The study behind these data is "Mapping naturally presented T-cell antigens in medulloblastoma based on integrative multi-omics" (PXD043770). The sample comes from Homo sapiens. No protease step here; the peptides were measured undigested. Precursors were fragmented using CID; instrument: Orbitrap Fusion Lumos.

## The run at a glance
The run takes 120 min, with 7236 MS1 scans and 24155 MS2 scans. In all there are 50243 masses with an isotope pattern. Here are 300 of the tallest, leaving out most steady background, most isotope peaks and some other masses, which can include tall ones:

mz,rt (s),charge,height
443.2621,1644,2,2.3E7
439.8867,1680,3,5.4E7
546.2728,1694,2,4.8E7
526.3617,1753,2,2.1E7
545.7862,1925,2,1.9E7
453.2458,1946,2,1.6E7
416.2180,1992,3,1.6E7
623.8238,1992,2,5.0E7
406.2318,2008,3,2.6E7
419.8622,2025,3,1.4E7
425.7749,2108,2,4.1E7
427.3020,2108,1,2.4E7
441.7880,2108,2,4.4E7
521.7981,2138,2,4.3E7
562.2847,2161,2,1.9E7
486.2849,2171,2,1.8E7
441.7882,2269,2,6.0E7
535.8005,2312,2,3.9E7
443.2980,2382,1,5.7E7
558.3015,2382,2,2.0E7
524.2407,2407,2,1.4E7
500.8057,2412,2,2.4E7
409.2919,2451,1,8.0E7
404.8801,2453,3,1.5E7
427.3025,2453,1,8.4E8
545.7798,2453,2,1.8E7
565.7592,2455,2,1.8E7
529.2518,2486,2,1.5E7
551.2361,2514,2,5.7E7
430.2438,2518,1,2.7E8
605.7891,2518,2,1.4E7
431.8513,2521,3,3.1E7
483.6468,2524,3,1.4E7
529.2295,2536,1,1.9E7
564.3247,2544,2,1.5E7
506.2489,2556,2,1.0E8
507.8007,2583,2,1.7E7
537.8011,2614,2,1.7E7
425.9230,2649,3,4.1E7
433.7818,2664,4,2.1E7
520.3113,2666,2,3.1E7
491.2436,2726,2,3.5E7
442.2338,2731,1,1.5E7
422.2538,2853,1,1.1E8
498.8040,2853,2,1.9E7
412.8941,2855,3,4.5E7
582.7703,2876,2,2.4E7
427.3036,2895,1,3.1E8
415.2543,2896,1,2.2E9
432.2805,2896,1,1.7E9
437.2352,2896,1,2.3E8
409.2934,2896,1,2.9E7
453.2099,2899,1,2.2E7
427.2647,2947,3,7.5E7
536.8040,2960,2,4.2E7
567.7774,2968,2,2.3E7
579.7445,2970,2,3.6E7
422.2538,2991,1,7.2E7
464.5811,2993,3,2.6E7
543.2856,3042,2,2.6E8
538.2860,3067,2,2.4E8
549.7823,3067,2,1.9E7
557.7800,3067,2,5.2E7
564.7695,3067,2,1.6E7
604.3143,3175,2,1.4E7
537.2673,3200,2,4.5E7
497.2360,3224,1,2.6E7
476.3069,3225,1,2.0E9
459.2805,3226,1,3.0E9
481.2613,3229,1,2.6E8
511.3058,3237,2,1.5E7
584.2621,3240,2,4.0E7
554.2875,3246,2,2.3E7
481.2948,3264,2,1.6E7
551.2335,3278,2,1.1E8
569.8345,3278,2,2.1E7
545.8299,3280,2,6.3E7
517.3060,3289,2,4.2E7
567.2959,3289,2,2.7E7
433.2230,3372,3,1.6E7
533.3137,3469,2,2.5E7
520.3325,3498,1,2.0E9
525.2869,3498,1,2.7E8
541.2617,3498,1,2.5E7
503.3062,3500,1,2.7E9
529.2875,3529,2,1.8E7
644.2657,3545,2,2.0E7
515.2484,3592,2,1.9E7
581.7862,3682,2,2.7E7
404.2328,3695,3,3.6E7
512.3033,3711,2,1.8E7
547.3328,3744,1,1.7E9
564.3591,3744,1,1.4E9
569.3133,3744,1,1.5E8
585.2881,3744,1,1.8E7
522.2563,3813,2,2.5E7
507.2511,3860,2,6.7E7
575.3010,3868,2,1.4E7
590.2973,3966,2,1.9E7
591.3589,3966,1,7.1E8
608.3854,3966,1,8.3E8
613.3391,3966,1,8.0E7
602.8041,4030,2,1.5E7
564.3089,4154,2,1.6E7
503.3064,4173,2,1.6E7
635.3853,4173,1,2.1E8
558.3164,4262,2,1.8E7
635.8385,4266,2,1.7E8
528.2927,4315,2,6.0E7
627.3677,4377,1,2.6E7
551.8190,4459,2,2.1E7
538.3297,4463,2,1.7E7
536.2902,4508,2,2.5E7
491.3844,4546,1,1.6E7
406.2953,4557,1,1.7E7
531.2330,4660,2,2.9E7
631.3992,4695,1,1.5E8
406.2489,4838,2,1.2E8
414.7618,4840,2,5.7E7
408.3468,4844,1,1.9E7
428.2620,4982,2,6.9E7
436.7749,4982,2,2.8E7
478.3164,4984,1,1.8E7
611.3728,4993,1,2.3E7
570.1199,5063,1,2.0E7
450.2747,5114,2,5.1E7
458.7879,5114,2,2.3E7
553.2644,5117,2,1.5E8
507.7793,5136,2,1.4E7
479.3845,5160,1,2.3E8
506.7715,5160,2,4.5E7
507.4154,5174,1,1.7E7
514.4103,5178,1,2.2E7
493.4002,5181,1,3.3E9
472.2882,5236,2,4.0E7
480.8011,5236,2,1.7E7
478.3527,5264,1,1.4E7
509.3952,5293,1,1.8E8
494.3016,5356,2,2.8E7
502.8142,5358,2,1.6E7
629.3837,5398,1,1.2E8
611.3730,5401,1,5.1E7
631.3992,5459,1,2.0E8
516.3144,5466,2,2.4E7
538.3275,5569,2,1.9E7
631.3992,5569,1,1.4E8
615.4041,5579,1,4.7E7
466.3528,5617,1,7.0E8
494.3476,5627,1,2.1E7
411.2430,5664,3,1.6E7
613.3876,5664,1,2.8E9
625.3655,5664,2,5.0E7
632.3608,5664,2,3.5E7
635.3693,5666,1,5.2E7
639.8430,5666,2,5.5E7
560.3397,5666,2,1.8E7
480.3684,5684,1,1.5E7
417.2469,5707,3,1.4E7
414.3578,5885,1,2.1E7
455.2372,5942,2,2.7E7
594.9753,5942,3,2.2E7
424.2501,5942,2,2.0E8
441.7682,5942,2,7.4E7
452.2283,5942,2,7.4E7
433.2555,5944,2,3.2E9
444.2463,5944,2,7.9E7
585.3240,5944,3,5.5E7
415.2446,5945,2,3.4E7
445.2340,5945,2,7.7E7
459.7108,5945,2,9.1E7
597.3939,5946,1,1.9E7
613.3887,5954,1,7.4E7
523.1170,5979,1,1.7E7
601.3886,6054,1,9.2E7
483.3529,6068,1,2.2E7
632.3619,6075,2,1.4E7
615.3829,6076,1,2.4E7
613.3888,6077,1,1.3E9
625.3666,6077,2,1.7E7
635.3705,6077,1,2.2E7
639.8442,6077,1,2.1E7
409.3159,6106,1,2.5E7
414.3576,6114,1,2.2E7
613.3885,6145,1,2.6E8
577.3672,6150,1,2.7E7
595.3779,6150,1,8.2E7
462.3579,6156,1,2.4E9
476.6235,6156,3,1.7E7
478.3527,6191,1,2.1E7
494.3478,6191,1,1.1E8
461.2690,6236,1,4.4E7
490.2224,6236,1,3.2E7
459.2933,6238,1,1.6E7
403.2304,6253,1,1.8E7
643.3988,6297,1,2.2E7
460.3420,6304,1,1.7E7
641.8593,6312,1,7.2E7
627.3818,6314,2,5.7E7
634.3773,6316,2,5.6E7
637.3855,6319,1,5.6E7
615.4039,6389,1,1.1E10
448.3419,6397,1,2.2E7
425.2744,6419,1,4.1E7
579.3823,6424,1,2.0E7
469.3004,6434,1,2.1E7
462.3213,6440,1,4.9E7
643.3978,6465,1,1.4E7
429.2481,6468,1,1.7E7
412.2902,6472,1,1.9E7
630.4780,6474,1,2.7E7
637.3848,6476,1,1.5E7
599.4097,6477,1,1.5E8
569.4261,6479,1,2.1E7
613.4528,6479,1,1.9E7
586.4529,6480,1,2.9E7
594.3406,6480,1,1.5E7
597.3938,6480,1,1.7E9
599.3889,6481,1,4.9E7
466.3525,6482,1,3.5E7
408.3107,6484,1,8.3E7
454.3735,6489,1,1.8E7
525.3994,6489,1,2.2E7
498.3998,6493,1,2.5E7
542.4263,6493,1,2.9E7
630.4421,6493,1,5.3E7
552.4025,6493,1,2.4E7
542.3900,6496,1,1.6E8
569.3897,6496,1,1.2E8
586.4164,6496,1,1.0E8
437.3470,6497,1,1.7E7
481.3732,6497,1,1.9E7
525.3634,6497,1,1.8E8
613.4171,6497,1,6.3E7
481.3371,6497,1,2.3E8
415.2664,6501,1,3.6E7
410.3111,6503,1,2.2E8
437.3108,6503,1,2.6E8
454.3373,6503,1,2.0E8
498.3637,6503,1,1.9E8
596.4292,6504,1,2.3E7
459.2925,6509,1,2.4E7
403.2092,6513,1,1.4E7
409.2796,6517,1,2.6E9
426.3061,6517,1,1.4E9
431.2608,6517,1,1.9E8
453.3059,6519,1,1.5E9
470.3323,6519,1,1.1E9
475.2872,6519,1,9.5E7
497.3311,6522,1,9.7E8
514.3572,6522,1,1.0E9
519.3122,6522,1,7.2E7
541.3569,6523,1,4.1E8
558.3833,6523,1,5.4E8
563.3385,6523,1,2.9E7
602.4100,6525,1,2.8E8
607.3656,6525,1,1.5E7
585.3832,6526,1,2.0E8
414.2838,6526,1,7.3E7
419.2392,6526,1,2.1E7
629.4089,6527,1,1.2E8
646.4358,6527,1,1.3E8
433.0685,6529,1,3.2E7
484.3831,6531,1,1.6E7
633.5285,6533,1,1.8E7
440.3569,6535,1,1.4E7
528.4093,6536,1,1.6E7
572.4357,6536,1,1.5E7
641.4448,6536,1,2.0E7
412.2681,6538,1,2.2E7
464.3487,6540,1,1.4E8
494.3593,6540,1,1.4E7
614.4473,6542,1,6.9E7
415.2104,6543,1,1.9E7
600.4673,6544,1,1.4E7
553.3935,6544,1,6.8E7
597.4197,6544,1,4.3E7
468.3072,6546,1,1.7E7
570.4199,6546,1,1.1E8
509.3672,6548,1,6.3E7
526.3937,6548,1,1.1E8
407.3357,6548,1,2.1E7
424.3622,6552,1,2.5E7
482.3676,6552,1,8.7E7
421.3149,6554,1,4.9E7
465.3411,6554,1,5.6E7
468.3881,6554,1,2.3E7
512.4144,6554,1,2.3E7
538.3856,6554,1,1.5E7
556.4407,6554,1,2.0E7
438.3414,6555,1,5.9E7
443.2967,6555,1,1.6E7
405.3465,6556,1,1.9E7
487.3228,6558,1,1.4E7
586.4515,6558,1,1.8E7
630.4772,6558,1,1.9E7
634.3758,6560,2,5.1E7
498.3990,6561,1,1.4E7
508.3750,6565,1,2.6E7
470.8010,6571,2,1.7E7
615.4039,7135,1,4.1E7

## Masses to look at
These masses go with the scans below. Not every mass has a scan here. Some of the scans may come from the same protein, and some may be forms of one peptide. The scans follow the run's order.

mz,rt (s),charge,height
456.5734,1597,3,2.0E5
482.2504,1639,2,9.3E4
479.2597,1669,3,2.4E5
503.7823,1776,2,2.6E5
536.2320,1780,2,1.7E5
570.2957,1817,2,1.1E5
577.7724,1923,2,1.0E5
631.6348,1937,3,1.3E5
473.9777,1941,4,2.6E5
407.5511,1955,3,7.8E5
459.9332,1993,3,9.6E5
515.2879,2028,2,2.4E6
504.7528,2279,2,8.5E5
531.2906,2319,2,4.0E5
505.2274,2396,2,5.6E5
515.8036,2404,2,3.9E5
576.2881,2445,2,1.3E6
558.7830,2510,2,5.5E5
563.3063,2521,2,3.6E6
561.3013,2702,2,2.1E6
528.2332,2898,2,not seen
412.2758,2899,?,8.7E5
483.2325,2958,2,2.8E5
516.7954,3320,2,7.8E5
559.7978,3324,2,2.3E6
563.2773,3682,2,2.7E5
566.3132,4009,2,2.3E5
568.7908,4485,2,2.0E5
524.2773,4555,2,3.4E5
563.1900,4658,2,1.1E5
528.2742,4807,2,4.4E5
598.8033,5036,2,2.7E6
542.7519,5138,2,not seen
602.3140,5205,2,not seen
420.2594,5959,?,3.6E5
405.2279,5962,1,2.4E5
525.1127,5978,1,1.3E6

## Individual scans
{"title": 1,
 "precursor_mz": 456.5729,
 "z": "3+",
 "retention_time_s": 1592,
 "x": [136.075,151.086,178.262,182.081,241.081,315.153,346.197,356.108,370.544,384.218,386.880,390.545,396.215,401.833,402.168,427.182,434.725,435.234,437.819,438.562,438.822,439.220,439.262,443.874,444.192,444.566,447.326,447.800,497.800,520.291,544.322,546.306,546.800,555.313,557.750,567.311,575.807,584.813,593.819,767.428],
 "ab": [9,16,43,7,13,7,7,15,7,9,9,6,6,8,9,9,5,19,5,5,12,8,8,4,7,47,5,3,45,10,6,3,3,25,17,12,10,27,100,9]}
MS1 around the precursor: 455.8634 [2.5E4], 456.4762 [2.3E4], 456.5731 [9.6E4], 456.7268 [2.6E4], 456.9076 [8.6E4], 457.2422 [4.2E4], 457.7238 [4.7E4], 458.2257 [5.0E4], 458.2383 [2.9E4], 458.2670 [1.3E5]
Matches:
  EEDVKSLKKEY (prob. 99%)
Peak assignments: y1+ (182.081), y3+ (439.220), y4+ (567.311), y6+ (767.428), y6++ (384.218), y8++ (497.800), y9++ (555.313), y9+++ (370.544), b10++ (593.819), y7-H2O++ (439.262), y9-H2O++ (546.306), y9-NH3++ (546.800), b2-H2O+ (241.081), b3-H2O+ (356.108), b9-H2O++ (520.291), b10-H2O++ (584.813), immonium Y (136.075)

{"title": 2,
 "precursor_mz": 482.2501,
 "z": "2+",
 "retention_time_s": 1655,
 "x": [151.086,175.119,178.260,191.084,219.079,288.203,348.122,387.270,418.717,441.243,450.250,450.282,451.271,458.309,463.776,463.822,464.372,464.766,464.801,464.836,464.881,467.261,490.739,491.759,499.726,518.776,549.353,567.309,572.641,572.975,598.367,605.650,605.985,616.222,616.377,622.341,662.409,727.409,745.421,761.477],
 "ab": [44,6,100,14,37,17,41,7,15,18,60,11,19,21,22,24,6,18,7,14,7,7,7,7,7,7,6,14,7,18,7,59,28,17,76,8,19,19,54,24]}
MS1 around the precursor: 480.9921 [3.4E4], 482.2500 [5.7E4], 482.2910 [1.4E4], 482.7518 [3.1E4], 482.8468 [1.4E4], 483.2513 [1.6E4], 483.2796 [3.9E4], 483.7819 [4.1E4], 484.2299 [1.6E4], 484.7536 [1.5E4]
Matches:
  M[+15.9949]AEGTAVLR (prob. 98%)
Peak assignments: y1+ (175.119), y2+ (288.203), y3+ (387.270), y4+ (458.309), y6+ (616.377), y7+ (745.421), b2+ (219.079), b3+ (348.122), y6-H2O+ (598.367), y7-H2O+ (727.409), a2+ (191.084), precursor-CH4SO++ (450.250)

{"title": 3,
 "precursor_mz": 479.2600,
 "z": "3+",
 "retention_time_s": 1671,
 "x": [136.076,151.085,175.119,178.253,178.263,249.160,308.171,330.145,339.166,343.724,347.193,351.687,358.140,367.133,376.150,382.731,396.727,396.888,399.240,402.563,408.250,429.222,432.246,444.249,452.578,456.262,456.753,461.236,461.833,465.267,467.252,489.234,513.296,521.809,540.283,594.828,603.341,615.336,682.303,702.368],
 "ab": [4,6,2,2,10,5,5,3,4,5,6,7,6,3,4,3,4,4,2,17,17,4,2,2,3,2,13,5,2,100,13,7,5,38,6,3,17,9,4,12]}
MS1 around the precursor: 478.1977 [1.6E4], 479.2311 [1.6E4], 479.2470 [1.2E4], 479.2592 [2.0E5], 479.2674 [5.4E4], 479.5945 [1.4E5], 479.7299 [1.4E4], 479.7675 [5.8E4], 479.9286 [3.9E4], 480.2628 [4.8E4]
Matches:
  ETYLNENLRKR (prob. 99%)
Peak assignments: y1+ (175.119), y5++ (343.724), y6++ (408.250), y7++ (465.267), y8++ (521.809), y9++ (603.341), y9+++ (402.563), y6-H2O++ (399.240), y7-H2O++ (456.262), y7-NH3++ (456.753), y8-NH3++ (513.296), y9-NH3++ (594.828), b3-H2O+ (376.150), b4-H2O+ (489.234), immonium Y (136.076)

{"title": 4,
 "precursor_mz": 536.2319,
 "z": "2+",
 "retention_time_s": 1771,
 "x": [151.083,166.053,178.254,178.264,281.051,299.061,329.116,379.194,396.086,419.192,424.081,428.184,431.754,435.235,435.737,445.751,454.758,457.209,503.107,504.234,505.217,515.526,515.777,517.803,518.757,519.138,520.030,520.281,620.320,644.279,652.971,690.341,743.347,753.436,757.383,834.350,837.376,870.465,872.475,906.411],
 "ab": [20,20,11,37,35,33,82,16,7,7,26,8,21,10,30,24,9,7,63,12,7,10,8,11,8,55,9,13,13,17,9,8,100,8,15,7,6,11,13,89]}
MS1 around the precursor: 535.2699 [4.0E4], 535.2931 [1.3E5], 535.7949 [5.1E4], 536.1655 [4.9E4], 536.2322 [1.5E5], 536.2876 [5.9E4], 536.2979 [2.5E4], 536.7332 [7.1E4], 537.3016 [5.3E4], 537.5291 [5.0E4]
Matches:
  FSHGSQVYM[+15.9949] (prob. 90%)
Peak assignments: y1+ (166.053), y2+ (329.116), y3+ (428.184), b6+ (644.279), b7+ (743.347), b8+ (906.411), precursor-CH4SO++ (504.234)

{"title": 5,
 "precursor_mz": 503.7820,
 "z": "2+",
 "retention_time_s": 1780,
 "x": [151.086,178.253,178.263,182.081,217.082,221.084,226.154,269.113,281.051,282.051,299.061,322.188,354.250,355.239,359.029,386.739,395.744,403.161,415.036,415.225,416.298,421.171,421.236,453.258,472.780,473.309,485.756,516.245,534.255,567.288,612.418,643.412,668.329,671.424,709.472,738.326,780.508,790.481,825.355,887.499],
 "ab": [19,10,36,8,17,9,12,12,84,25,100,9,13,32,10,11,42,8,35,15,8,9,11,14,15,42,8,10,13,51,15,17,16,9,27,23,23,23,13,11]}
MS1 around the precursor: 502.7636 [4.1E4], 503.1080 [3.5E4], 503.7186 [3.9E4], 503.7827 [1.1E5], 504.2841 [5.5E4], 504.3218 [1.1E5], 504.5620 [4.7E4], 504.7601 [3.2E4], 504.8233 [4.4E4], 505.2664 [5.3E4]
Matches:
  SEFGIPKKT (prob. 99%)
Peak assignments: y4+ (473.309), y6+ (643.412), y7+ (790.481), y7++ (395.744), b2+ (217.082), b4+ (421.171), b5+ (534.255), b8+ (887.499), y7-H2O++ (386.739), b4-H2O+ (403.161), b5-H2O+ (516.245), int(PKK) (354.250)
Another precursor seems to contribute: QVAPPVLKR (2+, m/z 504.32): y3+ (416.298), y5+ (612.418), y6+ (709.472), y7+ (780.508)

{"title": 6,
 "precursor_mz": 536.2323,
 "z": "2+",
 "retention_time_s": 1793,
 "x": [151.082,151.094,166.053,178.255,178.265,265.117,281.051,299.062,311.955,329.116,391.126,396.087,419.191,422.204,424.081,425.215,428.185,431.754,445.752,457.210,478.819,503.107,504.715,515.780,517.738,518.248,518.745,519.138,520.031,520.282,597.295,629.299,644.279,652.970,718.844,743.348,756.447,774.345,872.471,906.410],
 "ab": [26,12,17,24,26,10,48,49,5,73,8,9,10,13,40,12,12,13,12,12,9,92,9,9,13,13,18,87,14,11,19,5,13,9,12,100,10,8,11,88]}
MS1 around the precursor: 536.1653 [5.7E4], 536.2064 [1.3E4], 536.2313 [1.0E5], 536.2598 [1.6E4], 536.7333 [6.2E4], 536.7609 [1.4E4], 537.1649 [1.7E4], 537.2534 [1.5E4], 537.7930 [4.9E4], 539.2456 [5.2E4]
Same precursor as scan 4 and at about the same time. Shared peaks include that scan's b6+, b7+, b8+, y1+, y2+ and y3+.
Matches:
  FSHGSQVYM[+15.9949] (prob. 90%)
Peak assignments: y1+ (166.053), y2+ (329.116), y3+ (428.185), b6+ (644.279), b7+ (743.348), b8+ (906.410), y2-CH4SO+ (265.117)

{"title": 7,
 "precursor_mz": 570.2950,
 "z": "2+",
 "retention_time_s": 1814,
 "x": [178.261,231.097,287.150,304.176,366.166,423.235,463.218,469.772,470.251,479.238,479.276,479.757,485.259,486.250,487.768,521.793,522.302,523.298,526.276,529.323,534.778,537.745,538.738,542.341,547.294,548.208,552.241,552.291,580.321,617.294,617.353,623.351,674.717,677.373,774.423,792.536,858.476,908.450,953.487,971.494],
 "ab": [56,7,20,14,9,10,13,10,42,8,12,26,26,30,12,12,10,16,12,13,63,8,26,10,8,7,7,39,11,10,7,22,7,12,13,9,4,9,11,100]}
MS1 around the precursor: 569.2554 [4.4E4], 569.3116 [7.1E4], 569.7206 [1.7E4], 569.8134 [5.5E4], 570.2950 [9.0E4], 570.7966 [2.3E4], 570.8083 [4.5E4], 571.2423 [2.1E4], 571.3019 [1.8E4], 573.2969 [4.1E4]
Matches:
  APPTRGPPPSY (prob. 99%)
Peak assignments: y3+ (366.166), y4+ (463.218), y6+ (617.294), y9+ (971.494), y9++ (486.250), y10++ (534.778), b5+ (523.298), b6+ (580.321), b7+ (677.373), b8+ (774.423), b10++ (479.757), y9-H2O+ (953.487)

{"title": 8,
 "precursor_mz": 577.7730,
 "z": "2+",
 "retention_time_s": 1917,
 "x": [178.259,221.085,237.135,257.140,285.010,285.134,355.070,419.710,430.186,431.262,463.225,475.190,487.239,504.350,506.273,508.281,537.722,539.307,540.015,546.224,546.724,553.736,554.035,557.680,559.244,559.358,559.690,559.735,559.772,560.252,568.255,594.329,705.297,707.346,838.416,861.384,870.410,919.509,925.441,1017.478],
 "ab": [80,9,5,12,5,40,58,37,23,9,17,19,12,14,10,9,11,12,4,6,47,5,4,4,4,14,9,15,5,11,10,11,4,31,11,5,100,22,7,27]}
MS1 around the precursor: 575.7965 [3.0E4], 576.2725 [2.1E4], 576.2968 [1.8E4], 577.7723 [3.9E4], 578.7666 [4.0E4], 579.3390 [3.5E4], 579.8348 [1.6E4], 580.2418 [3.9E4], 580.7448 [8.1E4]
Matches:
  HFYSNPARY (prob. 99%)
Peak assignments: y4+ (506.273), y6+ (707.346), y7+ (870.410), y8+ (1017.478), b2+ (285.134), b8++ (487.239), b3-H2O+ (430.186), a2+ (257.140)

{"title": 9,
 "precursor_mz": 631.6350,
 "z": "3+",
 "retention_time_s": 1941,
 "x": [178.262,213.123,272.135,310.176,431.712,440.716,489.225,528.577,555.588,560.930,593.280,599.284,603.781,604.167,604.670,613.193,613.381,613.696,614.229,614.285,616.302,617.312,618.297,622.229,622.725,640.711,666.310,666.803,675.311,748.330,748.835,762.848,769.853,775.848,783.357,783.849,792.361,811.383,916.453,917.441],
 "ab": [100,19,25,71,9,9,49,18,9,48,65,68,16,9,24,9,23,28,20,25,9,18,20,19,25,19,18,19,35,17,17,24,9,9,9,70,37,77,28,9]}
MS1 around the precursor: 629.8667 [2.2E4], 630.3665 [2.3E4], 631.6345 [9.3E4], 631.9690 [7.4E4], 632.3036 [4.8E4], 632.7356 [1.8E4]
Matches:
  RDYPSSRDTRDYAPPP (prob. 90%)
Peak assignments: y2+ (213.123), y3+ (310.176), y8+ (916.453), y14++ (811.383), b2+ (272.135), b7++ (431.712), b8++ (489.225), b11++ (675.311), b13++ (792.361), b11-H2O++ (666.310), b11-NH3++ (666.803), b12-NH3++ (748.330), b13-H2O++ (783.357), b13-NH3++ (783.849), b12-NH3++ iso1 (748.835)

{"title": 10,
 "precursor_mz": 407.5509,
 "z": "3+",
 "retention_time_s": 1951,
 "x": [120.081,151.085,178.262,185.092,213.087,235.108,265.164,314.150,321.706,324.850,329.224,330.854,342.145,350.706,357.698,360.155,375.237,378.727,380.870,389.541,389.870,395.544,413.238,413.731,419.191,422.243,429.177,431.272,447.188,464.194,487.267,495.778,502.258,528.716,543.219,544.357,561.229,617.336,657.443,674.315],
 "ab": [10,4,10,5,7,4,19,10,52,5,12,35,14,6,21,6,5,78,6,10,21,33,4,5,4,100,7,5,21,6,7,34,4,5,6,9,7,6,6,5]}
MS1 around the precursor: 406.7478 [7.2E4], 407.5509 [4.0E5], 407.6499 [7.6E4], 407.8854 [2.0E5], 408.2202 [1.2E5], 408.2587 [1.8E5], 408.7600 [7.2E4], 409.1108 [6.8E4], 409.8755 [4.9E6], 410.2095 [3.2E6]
Matches:
  ETFSNLPRTR (prob. 99%)
Peak assignments: y4++ (265.164), y5++ (321.706), y6++ (378.727), y7++ (422.243), y8++ (495.778), y8+++ (330.854), y7-H2O++ (413.238), y7-NH3++ (413.731), y8-NH3++ (487.267), b2-H2O+ (213.087), b3-H2O+ (360.155), b4-H2O+ (447.188), b5-H2O+ (561.229), b6-H2O+ (674.315), int(FS) (235.108), immonium F (120.081)

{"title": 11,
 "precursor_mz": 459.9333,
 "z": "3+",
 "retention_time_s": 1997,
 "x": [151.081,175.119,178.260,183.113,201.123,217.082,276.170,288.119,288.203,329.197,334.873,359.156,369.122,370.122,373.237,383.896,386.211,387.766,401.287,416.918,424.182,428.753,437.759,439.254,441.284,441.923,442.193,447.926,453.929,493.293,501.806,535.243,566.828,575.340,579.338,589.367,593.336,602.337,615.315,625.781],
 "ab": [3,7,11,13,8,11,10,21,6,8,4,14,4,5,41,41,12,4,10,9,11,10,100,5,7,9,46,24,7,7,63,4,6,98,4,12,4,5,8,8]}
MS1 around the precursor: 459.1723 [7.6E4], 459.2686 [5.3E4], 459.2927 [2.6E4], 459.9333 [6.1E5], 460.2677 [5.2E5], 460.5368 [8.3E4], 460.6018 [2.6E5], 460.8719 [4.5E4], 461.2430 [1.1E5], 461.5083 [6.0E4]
Matches:
  EVFKERSTILR (prob. 99%)
Peak assignments: y1+ (175.119), y2+ (288.203), y3+ (401.287), y5+ (589.367), y6++ (373.237), y7++ (437.759), y8++ (501.806), y8+++ (334.873), y9++ (575.340), y9+++ (383.896), y10+++ (416.918), b10++ (602.337), y7-H2O++ (428.753), y8-NH3++ (493.293), y9-NH3++ (566.828), b5-H2O+ (615.315), b6-H2O++ (386.211), b10-H2O++ (593.336), a2+ (201.123), precursor-H2O+++ (453.929), int(FK) (276.170)

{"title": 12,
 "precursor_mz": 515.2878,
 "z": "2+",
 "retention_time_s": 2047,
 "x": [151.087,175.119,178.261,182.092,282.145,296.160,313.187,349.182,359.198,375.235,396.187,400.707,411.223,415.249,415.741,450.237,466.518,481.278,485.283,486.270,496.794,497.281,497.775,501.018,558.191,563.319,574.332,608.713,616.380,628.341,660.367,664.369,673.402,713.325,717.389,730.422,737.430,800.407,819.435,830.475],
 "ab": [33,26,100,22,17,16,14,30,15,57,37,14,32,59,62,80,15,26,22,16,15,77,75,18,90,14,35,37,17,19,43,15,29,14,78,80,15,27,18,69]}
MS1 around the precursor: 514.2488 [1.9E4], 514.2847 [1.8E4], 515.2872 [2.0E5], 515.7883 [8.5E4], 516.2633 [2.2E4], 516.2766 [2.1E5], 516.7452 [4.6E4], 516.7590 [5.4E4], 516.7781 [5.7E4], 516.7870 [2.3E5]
Matches:
  QAIGPLTSSR (prob. 99%)
Peak assignments: y1+ (175.119), y3+ (349.182), y4+ (450.237), y5+ (563.319), y6+ (660.367), y7+ (717.389), y7++ (359.198), y8+ (830.475), y8++ (415.741), b3+ (313.187), b2-H2O+ (182.092), b3-NH3+ (296.160), b7-NH3+ (664.369)
Another precursor seems to contribute: EAVGGLQTVR (2+, m/z 515.29): y3+ (375.235), y5+ (616.380), y6+ (673.402), y7+ (730.422)

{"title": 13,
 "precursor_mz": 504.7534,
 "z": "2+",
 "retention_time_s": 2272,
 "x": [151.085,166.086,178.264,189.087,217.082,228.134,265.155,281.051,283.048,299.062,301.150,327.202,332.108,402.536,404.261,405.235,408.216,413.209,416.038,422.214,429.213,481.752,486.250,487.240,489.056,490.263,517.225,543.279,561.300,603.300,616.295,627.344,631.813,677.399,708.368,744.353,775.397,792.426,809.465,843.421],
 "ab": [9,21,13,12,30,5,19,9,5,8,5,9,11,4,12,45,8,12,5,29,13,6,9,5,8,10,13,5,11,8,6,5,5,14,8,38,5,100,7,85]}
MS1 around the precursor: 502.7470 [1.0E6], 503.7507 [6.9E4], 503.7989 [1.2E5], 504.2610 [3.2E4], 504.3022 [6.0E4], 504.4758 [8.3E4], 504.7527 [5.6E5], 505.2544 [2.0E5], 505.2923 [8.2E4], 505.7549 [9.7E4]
Matches:
  SEDGKVQVF (prob. 99%)
Peak assignments: y1+ (166.086), y2+ (265.155), y6+ (677.399), y7+ (792.426), b2+ (217.082), b3+ (332.108), b5+ (517.225), b6+ (616.295), b7+ (744.353), b8+ (843.421), b8++ (422.214), y7-NH3+ (775.397), b8-H2O++ (413.209), a2+ (189.087), int(VQ) (228.134), int(DGK) (301.150), int(VQV) (327.202)

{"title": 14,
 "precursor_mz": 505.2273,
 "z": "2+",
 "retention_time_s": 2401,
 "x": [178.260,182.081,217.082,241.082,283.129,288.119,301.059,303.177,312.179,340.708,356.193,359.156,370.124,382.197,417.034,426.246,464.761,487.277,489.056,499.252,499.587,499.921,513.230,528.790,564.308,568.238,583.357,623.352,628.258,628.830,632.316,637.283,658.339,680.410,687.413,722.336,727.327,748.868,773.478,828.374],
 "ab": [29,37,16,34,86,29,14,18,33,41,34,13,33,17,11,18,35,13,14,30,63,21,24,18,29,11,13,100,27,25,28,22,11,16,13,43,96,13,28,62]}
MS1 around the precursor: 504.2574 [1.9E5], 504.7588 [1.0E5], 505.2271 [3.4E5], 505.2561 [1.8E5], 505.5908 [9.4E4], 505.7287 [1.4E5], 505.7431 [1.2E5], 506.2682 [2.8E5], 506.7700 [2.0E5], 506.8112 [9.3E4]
Matches:
  SEAPQDVTY (prob. 99%)
Peak assignments: y1+ (182.081), y2+ (283.129), y3+ (382.197), y6+ (722.336), b2+ (217.082), b3+ (288.119), b5+ (513.230), b6+ (628.258), b7+ (727.327), b8+ (828.374)

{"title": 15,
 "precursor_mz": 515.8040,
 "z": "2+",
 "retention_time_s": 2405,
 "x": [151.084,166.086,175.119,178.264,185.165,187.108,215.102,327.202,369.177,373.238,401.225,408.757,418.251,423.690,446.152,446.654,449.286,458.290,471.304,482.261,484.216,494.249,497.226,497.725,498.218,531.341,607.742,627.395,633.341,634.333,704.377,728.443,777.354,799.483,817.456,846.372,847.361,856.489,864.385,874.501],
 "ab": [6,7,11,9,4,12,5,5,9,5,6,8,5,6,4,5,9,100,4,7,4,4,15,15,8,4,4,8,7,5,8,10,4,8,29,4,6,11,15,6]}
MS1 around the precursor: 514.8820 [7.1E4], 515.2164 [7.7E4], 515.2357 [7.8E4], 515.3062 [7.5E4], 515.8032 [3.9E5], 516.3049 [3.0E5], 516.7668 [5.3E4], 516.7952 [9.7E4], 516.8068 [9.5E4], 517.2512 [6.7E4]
Matches:
  DVATILSRR (prob. 99%)
Peak assignments: y1+ (175.119), y3+ (418.251), y4+ (531.341), y6++ (373.238), y7++ (408.757), y8++ (458.290), b2+ (215.102), b8+ (856.489), y3-NH3+ (401.225), y5-NH3+ (627.395), y6-NH3+ (728.443), y7-NH3+ (799.483), y8-H2O++ (449.286), b4-H2O+ (369.177), b5-H2O+ (482.261), a2+ (187.108)

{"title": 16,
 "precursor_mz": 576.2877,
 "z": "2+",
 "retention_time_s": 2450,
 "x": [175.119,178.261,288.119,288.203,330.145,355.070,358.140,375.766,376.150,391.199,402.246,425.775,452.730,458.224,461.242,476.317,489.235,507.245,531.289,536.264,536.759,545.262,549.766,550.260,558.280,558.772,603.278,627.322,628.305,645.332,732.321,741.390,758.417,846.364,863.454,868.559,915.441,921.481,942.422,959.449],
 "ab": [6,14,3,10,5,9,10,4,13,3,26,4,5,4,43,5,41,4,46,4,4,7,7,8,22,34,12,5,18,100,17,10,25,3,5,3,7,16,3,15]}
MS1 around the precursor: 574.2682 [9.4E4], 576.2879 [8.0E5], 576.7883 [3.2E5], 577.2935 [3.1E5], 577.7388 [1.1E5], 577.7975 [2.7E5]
Matches:
  ETYLNENLR (prob. 99%)
Peak assignments: y1+ (175.119), y2+ (288.203), y3+ (402.246), y4+ (531.289), y5+ (645.332), y6+ (758.417), y7+ (921.481), y7++ (461.242), b4+ (507.245), y5-H2O+ (627.322), y5-NH3+ (628.305), y6-NH3+ (741.390), y7-NH3++ (452.730), b3-H2O+ (376.150), b4-H2O+ (489.235), b5-H2O+ (603.278), b6-H2O+ (732.321), b7-H2O+ (846.364), b8-H2O+ (959.449), int(YLN) (391.199)

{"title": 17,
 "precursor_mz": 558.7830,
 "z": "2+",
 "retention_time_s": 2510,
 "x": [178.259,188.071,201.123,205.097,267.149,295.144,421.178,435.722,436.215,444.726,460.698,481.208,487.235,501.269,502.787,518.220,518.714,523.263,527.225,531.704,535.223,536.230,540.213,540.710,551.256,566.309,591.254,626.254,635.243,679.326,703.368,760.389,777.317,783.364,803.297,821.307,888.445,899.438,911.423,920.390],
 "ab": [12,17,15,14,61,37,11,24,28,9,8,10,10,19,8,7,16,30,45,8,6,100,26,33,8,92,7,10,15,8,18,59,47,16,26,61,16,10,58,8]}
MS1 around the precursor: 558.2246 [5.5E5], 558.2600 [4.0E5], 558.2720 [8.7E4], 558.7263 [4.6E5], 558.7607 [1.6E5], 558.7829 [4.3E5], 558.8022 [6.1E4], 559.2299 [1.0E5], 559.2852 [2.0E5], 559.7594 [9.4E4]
Matches:
  DIQGHPFFR (prob. 99%)
Peak assignments: y4+ (566.309), y5+ (703.368), y6+ (760.389), y7+ (888.445), y7++ (444.726), y8++ (501.269), b5+ (551.256), y7-NH3++ (436.215), a2+ (201.123), a5+ (523.263)

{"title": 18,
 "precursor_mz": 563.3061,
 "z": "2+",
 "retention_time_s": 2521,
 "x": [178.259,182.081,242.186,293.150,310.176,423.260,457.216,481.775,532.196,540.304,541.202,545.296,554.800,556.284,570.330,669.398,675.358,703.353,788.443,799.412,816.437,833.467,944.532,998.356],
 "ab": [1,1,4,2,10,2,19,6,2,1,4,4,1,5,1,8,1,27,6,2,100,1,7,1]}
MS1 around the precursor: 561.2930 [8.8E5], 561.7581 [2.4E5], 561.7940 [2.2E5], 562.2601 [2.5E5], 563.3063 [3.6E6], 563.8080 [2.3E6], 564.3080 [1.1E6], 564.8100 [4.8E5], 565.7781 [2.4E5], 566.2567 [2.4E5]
Matches:
  RNADVFLKY (prob. 99%)
Peak assignments: y1+ (182.081), y2+ (310.176), y3+ (423.260), y4+ (570.330), y5+ (669.398), b4+ (457.216), b5+ (556.284), b6+ (703.353), b7+ (816.437), b8+ (944.532), y2-NH3+ (293.150), b7-NH3+ (799.412), a6+ (675.358), a7+ (788.443), int(LK) (242.186)

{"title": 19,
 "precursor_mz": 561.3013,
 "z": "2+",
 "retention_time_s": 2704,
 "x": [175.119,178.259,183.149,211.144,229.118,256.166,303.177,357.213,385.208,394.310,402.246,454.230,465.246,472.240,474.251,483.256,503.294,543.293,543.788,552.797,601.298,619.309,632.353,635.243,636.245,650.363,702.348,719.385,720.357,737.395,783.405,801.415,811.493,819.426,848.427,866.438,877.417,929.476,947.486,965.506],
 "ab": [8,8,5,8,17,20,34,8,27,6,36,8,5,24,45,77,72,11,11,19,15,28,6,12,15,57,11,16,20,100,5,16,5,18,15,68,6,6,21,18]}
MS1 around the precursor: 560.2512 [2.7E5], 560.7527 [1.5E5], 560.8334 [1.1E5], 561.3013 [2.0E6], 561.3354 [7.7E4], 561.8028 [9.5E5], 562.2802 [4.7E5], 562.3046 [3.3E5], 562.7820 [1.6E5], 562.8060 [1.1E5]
Matches:
  GVVESFTVQR (prob. 99%)
Peak assignments: y1+ (175.119), y2+ (303.177), y3+ (402.246), y4+ (503.294), y5+ (650.363), y6+ (737.395), y7+ (866.438), y8+ (965.506), y8++ (483.256), b3+ (256.166), b4+ (385.208), b5+ (472.240), b6+ (619.309), b7+ (720.357), b8+ (819.426), b9+ (947.486), y5-H2O+ (632.353), y6-H2O+ (719.385), y7-H2O+ (848.427), y8-H2O++ (474.251), b5-H2O+ (454.230), b6-H2O+ (601.298), b7-H2O+ (702.348), b8-H2O+ (801.415), b9-H2O+ (929.476), a4+ (357.213), int(VE) (229.118)

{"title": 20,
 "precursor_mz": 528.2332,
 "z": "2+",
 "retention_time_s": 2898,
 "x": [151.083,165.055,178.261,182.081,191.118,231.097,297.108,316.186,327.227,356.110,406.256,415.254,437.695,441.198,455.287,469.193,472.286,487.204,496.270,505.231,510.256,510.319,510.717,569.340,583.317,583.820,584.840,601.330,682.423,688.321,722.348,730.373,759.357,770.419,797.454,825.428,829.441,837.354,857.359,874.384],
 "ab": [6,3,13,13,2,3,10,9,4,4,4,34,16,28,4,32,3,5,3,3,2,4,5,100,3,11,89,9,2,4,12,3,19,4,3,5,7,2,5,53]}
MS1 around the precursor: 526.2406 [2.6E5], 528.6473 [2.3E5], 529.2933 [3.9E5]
Matches:
  AFAHFNADY (prob. 99%)
Peak assignments: y1+ (182.081), y2+ (297.108), y7+ (837.354), b6+ (688.321), b7+ (759.357), b8+ (874.384), b8++ (437.695), b8-NH3+ (857.359), a2+ (191.118)

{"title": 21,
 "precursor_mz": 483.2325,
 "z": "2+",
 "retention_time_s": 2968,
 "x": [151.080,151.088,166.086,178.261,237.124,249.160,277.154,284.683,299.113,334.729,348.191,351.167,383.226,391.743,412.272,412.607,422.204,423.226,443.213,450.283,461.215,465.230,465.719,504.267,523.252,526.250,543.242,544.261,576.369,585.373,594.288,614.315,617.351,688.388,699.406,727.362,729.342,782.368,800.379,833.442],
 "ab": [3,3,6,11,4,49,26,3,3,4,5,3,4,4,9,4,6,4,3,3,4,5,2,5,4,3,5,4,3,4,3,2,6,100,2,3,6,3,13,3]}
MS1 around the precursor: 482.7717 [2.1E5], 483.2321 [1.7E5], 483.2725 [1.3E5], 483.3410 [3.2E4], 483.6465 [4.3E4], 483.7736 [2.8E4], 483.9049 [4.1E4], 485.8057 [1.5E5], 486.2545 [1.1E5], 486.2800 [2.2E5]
Matches:
  EEIATGQAF (prob. 99%)
Peak assignments: y1+ (166.086), y2+ (237.124), y4+ (422.204), y5+ (523.252), y6+ (594.288), b4+ (443.213), b5+ (544.261), b7+ (729.342), b8+ (800.379), b5-H2O+ (526.250), b8-H2O+ (782.368)

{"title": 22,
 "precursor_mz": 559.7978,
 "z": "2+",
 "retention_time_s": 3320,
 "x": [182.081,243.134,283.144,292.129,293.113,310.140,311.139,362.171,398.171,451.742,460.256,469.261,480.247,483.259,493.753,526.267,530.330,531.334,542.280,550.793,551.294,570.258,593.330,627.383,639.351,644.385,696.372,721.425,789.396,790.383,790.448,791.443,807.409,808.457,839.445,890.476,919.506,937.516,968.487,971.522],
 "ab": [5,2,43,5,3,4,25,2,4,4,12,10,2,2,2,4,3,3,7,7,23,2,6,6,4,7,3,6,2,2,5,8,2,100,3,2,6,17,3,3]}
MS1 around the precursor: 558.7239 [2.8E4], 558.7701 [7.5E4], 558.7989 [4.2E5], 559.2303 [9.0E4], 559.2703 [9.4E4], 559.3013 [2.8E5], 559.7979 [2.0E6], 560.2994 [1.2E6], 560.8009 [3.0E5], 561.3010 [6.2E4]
Matches:
  FYSKLGLQY (prob. 99%)
Peak assignments: y1+ (182.081), y2+ (310.140), y4+ (480.247), y5+ (593.330), y6+ (721.425), y7+ (808.457), y8+ (971.522), b2+ (311.139), b3+ (398.171), b4+ (526.267), b5+ (639.351), b6+ (696.372), b8+ (937.516), b8++ (469.261), y2-H2O+ (292.129), y2-NH3+ (293.113), y7-H2O+ (790.448), b7-H2O+ (791.443), b8-H2O+ (919.506), b8-H2O++ (460.256), a2+ (283.144), precursor-H2O++ (550.793)

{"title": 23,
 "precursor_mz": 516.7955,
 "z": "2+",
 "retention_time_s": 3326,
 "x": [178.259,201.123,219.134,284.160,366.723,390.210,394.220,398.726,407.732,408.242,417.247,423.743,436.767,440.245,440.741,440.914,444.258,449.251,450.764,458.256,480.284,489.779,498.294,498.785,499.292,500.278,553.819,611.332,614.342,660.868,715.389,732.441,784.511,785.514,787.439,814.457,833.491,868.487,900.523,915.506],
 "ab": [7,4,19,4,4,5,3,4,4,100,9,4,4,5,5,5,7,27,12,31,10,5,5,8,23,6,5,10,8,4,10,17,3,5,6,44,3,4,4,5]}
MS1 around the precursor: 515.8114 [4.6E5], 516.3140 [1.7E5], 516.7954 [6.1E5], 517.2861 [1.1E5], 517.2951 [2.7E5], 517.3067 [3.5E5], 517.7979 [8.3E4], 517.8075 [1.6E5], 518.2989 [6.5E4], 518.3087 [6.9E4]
Matches:
  VRNPFTVTV (prob. 99%)
Peak assignments: y2+ (219.134), b5+ (614.342), b6+ (715.389), b7+ (814.457), b7++ (407.732), b8+ (915.506), b8++ (458.256), y2-H2O+ (201.123), b7-H2O++ (398.726), b8-H2O++ (449.251)

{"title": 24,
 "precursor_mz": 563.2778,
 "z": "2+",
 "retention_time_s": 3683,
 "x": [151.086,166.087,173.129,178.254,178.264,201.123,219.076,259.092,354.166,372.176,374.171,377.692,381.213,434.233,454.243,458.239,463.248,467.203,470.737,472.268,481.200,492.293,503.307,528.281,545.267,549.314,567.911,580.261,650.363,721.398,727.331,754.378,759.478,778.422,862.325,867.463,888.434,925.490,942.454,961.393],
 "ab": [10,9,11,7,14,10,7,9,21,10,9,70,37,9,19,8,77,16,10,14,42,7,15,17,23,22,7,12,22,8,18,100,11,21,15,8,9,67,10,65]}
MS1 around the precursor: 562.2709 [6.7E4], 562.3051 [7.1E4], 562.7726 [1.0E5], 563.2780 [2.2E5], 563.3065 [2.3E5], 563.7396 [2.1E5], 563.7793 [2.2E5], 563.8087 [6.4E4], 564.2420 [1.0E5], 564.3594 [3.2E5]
Matches:
  EELPEFKSF (prob. 99%)
Peak assignments: y1+ (166.087), y3+ (381.213), y4+ (528.281), y6+ (754.378), y6++ (377.692), y7+ (867.463), y7++ (434.233), b2+ (259.092), b3+ (372.176), b3-H2O+ (354.166), b5-H2O+ (580.261), b6-H2O+ (727.331), b8-H2O+ (942.454), int(PEF) (374.171)

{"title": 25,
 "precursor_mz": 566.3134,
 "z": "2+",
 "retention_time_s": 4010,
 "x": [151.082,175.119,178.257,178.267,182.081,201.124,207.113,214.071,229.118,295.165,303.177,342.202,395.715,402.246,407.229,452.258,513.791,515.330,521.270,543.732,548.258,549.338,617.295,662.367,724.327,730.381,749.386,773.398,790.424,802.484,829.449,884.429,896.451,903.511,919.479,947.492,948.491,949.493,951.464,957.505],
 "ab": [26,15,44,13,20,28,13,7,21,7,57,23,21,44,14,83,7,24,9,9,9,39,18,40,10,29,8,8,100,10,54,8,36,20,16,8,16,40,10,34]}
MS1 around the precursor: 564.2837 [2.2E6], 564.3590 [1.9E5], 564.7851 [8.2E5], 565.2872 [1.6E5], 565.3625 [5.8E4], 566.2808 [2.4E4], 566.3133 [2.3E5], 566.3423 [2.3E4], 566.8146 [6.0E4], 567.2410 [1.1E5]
Matches:
  DLIQM[+15.9949]LVQR (prob. 99%)
Peak assignments: y1+ (175.119), y2+ (303.177), y3+ (402.246), y4+ (515.330), y5+ (662.367), y6+ (790.424), y6++ (395.715), y7+ (903.511), y7++ (452.258), b2+ (229.118), b3+ (342.202), b5+ (617.295), b6+ (730.381), b7+ (829.449), b8+ (957.505), y6-NH3+ (773.398), a2+ (201.124)
Another precursor seems to contribute: SFFDLNPKY (2+, m/z 565.78): y1+ (182.081), y3+ (407.229), y4+ (521.270), b6+ (724.327), y6+ (749.386), y7+ (896.451)

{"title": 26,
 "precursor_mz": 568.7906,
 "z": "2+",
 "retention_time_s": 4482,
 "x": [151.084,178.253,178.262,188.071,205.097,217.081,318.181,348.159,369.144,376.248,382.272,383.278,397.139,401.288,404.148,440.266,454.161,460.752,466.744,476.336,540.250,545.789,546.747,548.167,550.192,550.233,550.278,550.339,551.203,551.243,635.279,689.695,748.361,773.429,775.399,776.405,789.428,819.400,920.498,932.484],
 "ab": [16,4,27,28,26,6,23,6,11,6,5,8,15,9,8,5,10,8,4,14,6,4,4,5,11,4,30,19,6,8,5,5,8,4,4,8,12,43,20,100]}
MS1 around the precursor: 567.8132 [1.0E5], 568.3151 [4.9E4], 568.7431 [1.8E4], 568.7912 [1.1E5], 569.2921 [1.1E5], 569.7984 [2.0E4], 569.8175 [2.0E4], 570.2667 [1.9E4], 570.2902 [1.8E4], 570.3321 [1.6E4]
Matches:
  SEFDRLALW (prob. 99%)
Peak assignments: y1+ (205.097), y2+ (318.181), y6+ (773.429), y7+ (920.498), y7++ (460.752), b2+ (217.081), b5+ (635.279), b6+ (748.361), b7+ (819.400), b8+ (932.484), b8++ (466.744)

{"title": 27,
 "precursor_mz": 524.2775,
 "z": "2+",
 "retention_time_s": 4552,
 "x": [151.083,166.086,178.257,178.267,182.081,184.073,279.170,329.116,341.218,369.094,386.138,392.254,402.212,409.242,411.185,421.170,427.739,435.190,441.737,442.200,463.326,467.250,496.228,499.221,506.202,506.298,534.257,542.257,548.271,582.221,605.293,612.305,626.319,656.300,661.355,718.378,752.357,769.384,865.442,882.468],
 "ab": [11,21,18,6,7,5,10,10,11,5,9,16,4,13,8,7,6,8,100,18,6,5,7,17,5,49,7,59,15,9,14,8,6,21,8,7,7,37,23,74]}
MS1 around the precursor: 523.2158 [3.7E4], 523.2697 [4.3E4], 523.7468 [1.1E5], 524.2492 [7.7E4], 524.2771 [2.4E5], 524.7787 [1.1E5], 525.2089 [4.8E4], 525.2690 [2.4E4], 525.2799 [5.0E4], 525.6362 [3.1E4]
Matches:
  SKDNPNLLF (prob. 80%)
  AENNINLIF (prob. 5%)
Peak assignments, taking the likeliest candidate: y1+ (166.086), y2+ (279.170), y3+ (392.254), y4+ (506.298), b5+ (542.257), b6+ (656.300), b7+ (769.384), b8+ (882.468), b8++ (441.737), b7-NH3+ (752.357), b8-NH3+ (865.442), int(NLL) (341.218)
Another precursor seems to contribute: SFGELALM[+15.9949]Y (2+, m/z 523.75): y1+ (182.081), y2+ (329.116), b4+ (421.170), y3+ (442.200), b5+ (534.257), b6+ (605.293), y5+ (626.319), b7+ (718.378)

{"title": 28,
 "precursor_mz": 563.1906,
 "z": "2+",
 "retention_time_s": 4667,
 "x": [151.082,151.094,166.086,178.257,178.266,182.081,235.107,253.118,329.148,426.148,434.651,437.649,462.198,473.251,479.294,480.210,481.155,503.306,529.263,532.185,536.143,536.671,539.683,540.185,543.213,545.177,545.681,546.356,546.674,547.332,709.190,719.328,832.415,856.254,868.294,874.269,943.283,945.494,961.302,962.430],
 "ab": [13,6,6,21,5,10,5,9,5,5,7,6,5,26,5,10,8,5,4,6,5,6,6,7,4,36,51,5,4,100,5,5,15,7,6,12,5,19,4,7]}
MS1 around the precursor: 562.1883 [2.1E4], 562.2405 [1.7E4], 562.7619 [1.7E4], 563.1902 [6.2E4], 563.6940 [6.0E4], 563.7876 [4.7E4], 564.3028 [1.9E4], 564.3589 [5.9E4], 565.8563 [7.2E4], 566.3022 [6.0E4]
Matches: unidentified

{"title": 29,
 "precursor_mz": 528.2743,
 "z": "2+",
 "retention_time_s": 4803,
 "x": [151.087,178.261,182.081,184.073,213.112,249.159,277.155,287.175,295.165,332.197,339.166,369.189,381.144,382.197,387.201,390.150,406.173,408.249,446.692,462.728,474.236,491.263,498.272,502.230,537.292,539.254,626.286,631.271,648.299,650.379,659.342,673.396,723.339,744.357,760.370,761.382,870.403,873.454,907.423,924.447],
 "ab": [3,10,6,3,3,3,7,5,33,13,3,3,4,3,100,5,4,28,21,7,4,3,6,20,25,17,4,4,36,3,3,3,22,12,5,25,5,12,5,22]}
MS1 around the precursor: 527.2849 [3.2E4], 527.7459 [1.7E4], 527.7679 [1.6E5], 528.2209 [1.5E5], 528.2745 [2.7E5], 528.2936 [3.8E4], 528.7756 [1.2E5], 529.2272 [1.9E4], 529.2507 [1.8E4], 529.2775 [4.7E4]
Matches:
  YGNALEIYL (prob. 99%)
Peak assignments: y2+ (295.165), y3+ (408.249), y4+ (537.292), y5+ (650.379), b4+ (406.173), b6+ (648.299), b7+ (761.382), b8+ (924.447), y2-H2O+ (277.155), b5-NH3+ (502.230), b6-NH3+ (631.271), b7-NH3+ (744.357), b8-NH3+ (907.423)
Another precursor seems to contribute: AIFPSPM[+15.9949]LY (2+, m/z 527.77): y1+ (182.081), b3+ (332.197), y4+ (539.254), y5+ (626.286), y6+ (723.339), b7+ (760.370), y7+ (870.403), b8+ (873.454)

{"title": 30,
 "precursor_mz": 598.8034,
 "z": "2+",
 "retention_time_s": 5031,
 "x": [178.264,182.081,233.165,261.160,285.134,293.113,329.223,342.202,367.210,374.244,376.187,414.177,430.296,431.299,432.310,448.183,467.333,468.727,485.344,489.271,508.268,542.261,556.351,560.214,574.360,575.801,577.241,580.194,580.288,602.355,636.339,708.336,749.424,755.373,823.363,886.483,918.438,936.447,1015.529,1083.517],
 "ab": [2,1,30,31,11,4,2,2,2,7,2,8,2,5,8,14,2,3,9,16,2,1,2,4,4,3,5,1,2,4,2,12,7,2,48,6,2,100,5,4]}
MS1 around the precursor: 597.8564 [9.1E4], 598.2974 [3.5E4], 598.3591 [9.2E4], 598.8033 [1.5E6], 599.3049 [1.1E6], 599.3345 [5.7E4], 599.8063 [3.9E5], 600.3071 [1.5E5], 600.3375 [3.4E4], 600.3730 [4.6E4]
Matches:
  LFIDIFHEY (prob. 99%)
Peak assignments: y1+ (182.081), y3+ (448.183), y5+ (708.336), y6+ (823.363), y7+ (936.447), y7++ (468.727), y8+ (1083.517), y8++ (542.261), b2+ (261.160), b3+ (374.244), b4+ (489.271), b5+ (602.355), b6+ (749.424), b7+ (886.483), b8+ (1015.529), b8++ (508.268), y2-H2O+ (293.113), y4-H2O+ (577.241), y7-H2O+ (918.438), a2+ (233.165), a5+ (574.360), int(FH) (285.134), int(IDI) (342.202), int(FID) (376.187), int(FHE) (414.177)

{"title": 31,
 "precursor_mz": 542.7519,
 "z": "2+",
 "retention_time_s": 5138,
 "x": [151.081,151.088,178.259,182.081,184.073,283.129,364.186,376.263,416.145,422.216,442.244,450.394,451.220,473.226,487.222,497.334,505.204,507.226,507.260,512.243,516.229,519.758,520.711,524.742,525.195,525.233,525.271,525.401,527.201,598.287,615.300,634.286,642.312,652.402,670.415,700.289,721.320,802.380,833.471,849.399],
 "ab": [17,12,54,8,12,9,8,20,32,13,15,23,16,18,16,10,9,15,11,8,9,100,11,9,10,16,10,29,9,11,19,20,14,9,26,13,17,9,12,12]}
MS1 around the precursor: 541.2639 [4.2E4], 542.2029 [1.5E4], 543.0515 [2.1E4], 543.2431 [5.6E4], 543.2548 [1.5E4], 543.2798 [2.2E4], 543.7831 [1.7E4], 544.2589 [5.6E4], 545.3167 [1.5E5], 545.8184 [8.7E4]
Matches:
  SYLSFGFTY (prob. 99%)
Peak assignments: y1+ (182.081), y2+ (283.129), y4+ (487.222), y5+ (634.286), y6+ (721.320), b3+ (364.186), b4+ (451.220), b5+ (598.287), b7+ (802.380)

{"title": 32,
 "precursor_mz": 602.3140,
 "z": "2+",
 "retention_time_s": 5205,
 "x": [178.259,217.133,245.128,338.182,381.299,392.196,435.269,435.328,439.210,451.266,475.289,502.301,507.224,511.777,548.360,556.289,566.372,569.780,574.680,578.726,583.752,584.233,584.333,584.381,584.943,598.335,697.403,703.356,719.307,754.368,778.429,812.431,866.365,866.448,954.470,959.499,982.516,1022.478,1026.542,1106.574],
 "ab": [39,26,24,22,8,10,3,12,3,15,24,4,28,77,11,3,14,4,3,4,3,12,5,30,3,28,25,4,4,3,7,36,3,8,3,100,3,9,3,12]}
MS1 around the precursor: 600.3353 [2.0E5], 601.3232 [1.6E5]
Matches:
  PFFDVFLRY (prob. 99%)
Peak assignments: y2+ (338.182), y3+ (451.266), y4+ (598.335), y5+ (697.403), y6+ (812.431), y7+ (959.499), y8+ (1106.574), b2+ (245.128), b3+ (392.196), b4+ (507.224), b7+ (866.448), b8++ (511.777), a2+ (217.133)

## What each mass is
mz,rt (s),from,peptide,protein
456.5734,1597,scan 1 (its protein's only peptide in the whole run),EEDVKSLKKEY,RIPK1 (rests on one peptide)
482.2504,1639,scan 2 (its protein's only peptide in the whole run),M[+15.9949]AEGTAVLR,MOB4 (rests on one peptide)
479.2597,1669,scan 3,ETYLNENLRKR,SMC3
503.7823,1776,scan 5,SEFGIPKKT,TOP2B
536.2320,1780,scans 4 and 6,FSHGSQVYM[+15.9949],ZNF420
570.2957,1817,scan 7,APPTRGPPPSY,RBMX
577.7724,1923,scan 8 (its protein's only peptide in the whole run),HFYSNPARY,FBXO11 (rests on one peptide)
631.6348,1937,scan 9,RDYPSSRDTRDYAPPP,RBMX (or a close relative)
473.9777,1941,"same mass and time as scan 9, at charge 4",RDYPSSRDTRDYAPPP,RBMX (or a close relative)
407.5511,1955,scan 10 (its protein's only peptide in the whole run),ETFSNLPRTR,NDFIP1 (rests on one peptide)
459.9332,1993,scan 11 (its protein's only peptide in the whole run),EVFKERSTILR,LUZP2 (rests on one peptide)
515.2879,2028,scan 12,QAIGPLTSSR,CUL7
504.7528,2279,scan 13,SEDGKVQVF,VPS41
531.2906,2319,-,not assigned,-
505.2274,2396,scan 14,SEAPQDVTY,LILRB4 (or a close relative)
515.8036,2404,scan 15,DVATILSRR,WASF1 (or a close relative)
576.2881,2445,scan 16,ETYLNENLR,SMC3
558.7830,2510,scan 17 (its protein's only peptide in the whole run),DIQGHPFFR,PRKCI (rests on one peptide)
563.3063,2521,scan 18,RNADVFLKY,TRIO
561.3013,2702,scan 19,GVVESFTVQR,HLA-DRB1 (or a close relative)
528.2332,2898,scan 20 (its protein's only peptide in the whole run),AFAHFNADY,GABRD (rests on one peptide)
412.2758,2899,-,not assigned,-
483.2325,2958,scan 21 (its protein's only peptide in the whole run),EEIATGQAF,AEBP1 (rests on one peptide)
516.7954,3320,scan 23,VRNPFTVTV,ZBED5
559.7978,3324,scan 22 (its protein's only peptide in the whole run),FYSKLGLQY,SETDB1 (rests on one peptide)
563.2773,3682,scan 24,EELPEFKSF,PHKB
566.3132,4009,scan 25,DLIQM[+15.9949]LVQR,TOP2B
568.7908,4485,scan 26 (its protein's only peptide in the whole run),SEFDRLALW,ABLIM3 (rests on one peptide)
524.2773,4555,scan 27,SKDNPNLLF (uncertain),-
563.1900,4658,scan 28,not assigned,-
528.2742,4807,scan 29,YGNALEIYL,VPS41
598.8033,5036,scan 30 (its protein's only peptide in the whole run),LFIDIFHEY,IPO11 (rests on one peptide)
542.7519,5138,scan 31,SYLSFGFTY,ZBED5
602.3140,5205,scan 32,PFFDVFLRY,CUL7
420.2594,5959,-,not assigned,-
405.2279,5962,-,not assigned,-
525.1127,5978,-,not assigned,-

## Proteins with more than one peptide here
- Scans 3 and 16: 2 peptides of Structural maintenance of chromosomes protein 3 (SMC3, Q9UQE7). These scans cover residues 829-839 of its 1217 residues.
- Scans 5 and 25: 2 peptides of DNA topoisomerase 2-beta (TOP2B, Q02880). These scans cover residues 1093-1101 and 1526-1534 of its 1626 residues.
- Scans 7 and 9: 2 peptides of RNA-binding motif protein, X chromosome (RBMX, P38159). These scans cover residues 223-238 and 294-304 of its 391 residues. 1 of the peptides could also come from a close relative.
- Scans 12 and 32: 2 peptides of Cullin-7 (CUL7, Q14999). These scans cover residues 818-826 and 1500-1509 of its 1698 residues.
- Scans 13 and 29: 2 peptides of Vacuolar protein sorting-associated protein 41 homolog (VPS41, P49754). These scans cover residues 103-111 and 524-532 of its 854 residues.
- Scans 23 and 31: 2 peptides of Zinc finger BED domain-containing protein 5 (ZBED5, Q49AG3). These scans cover residues 113-121 and 574-582 of its 693 residues.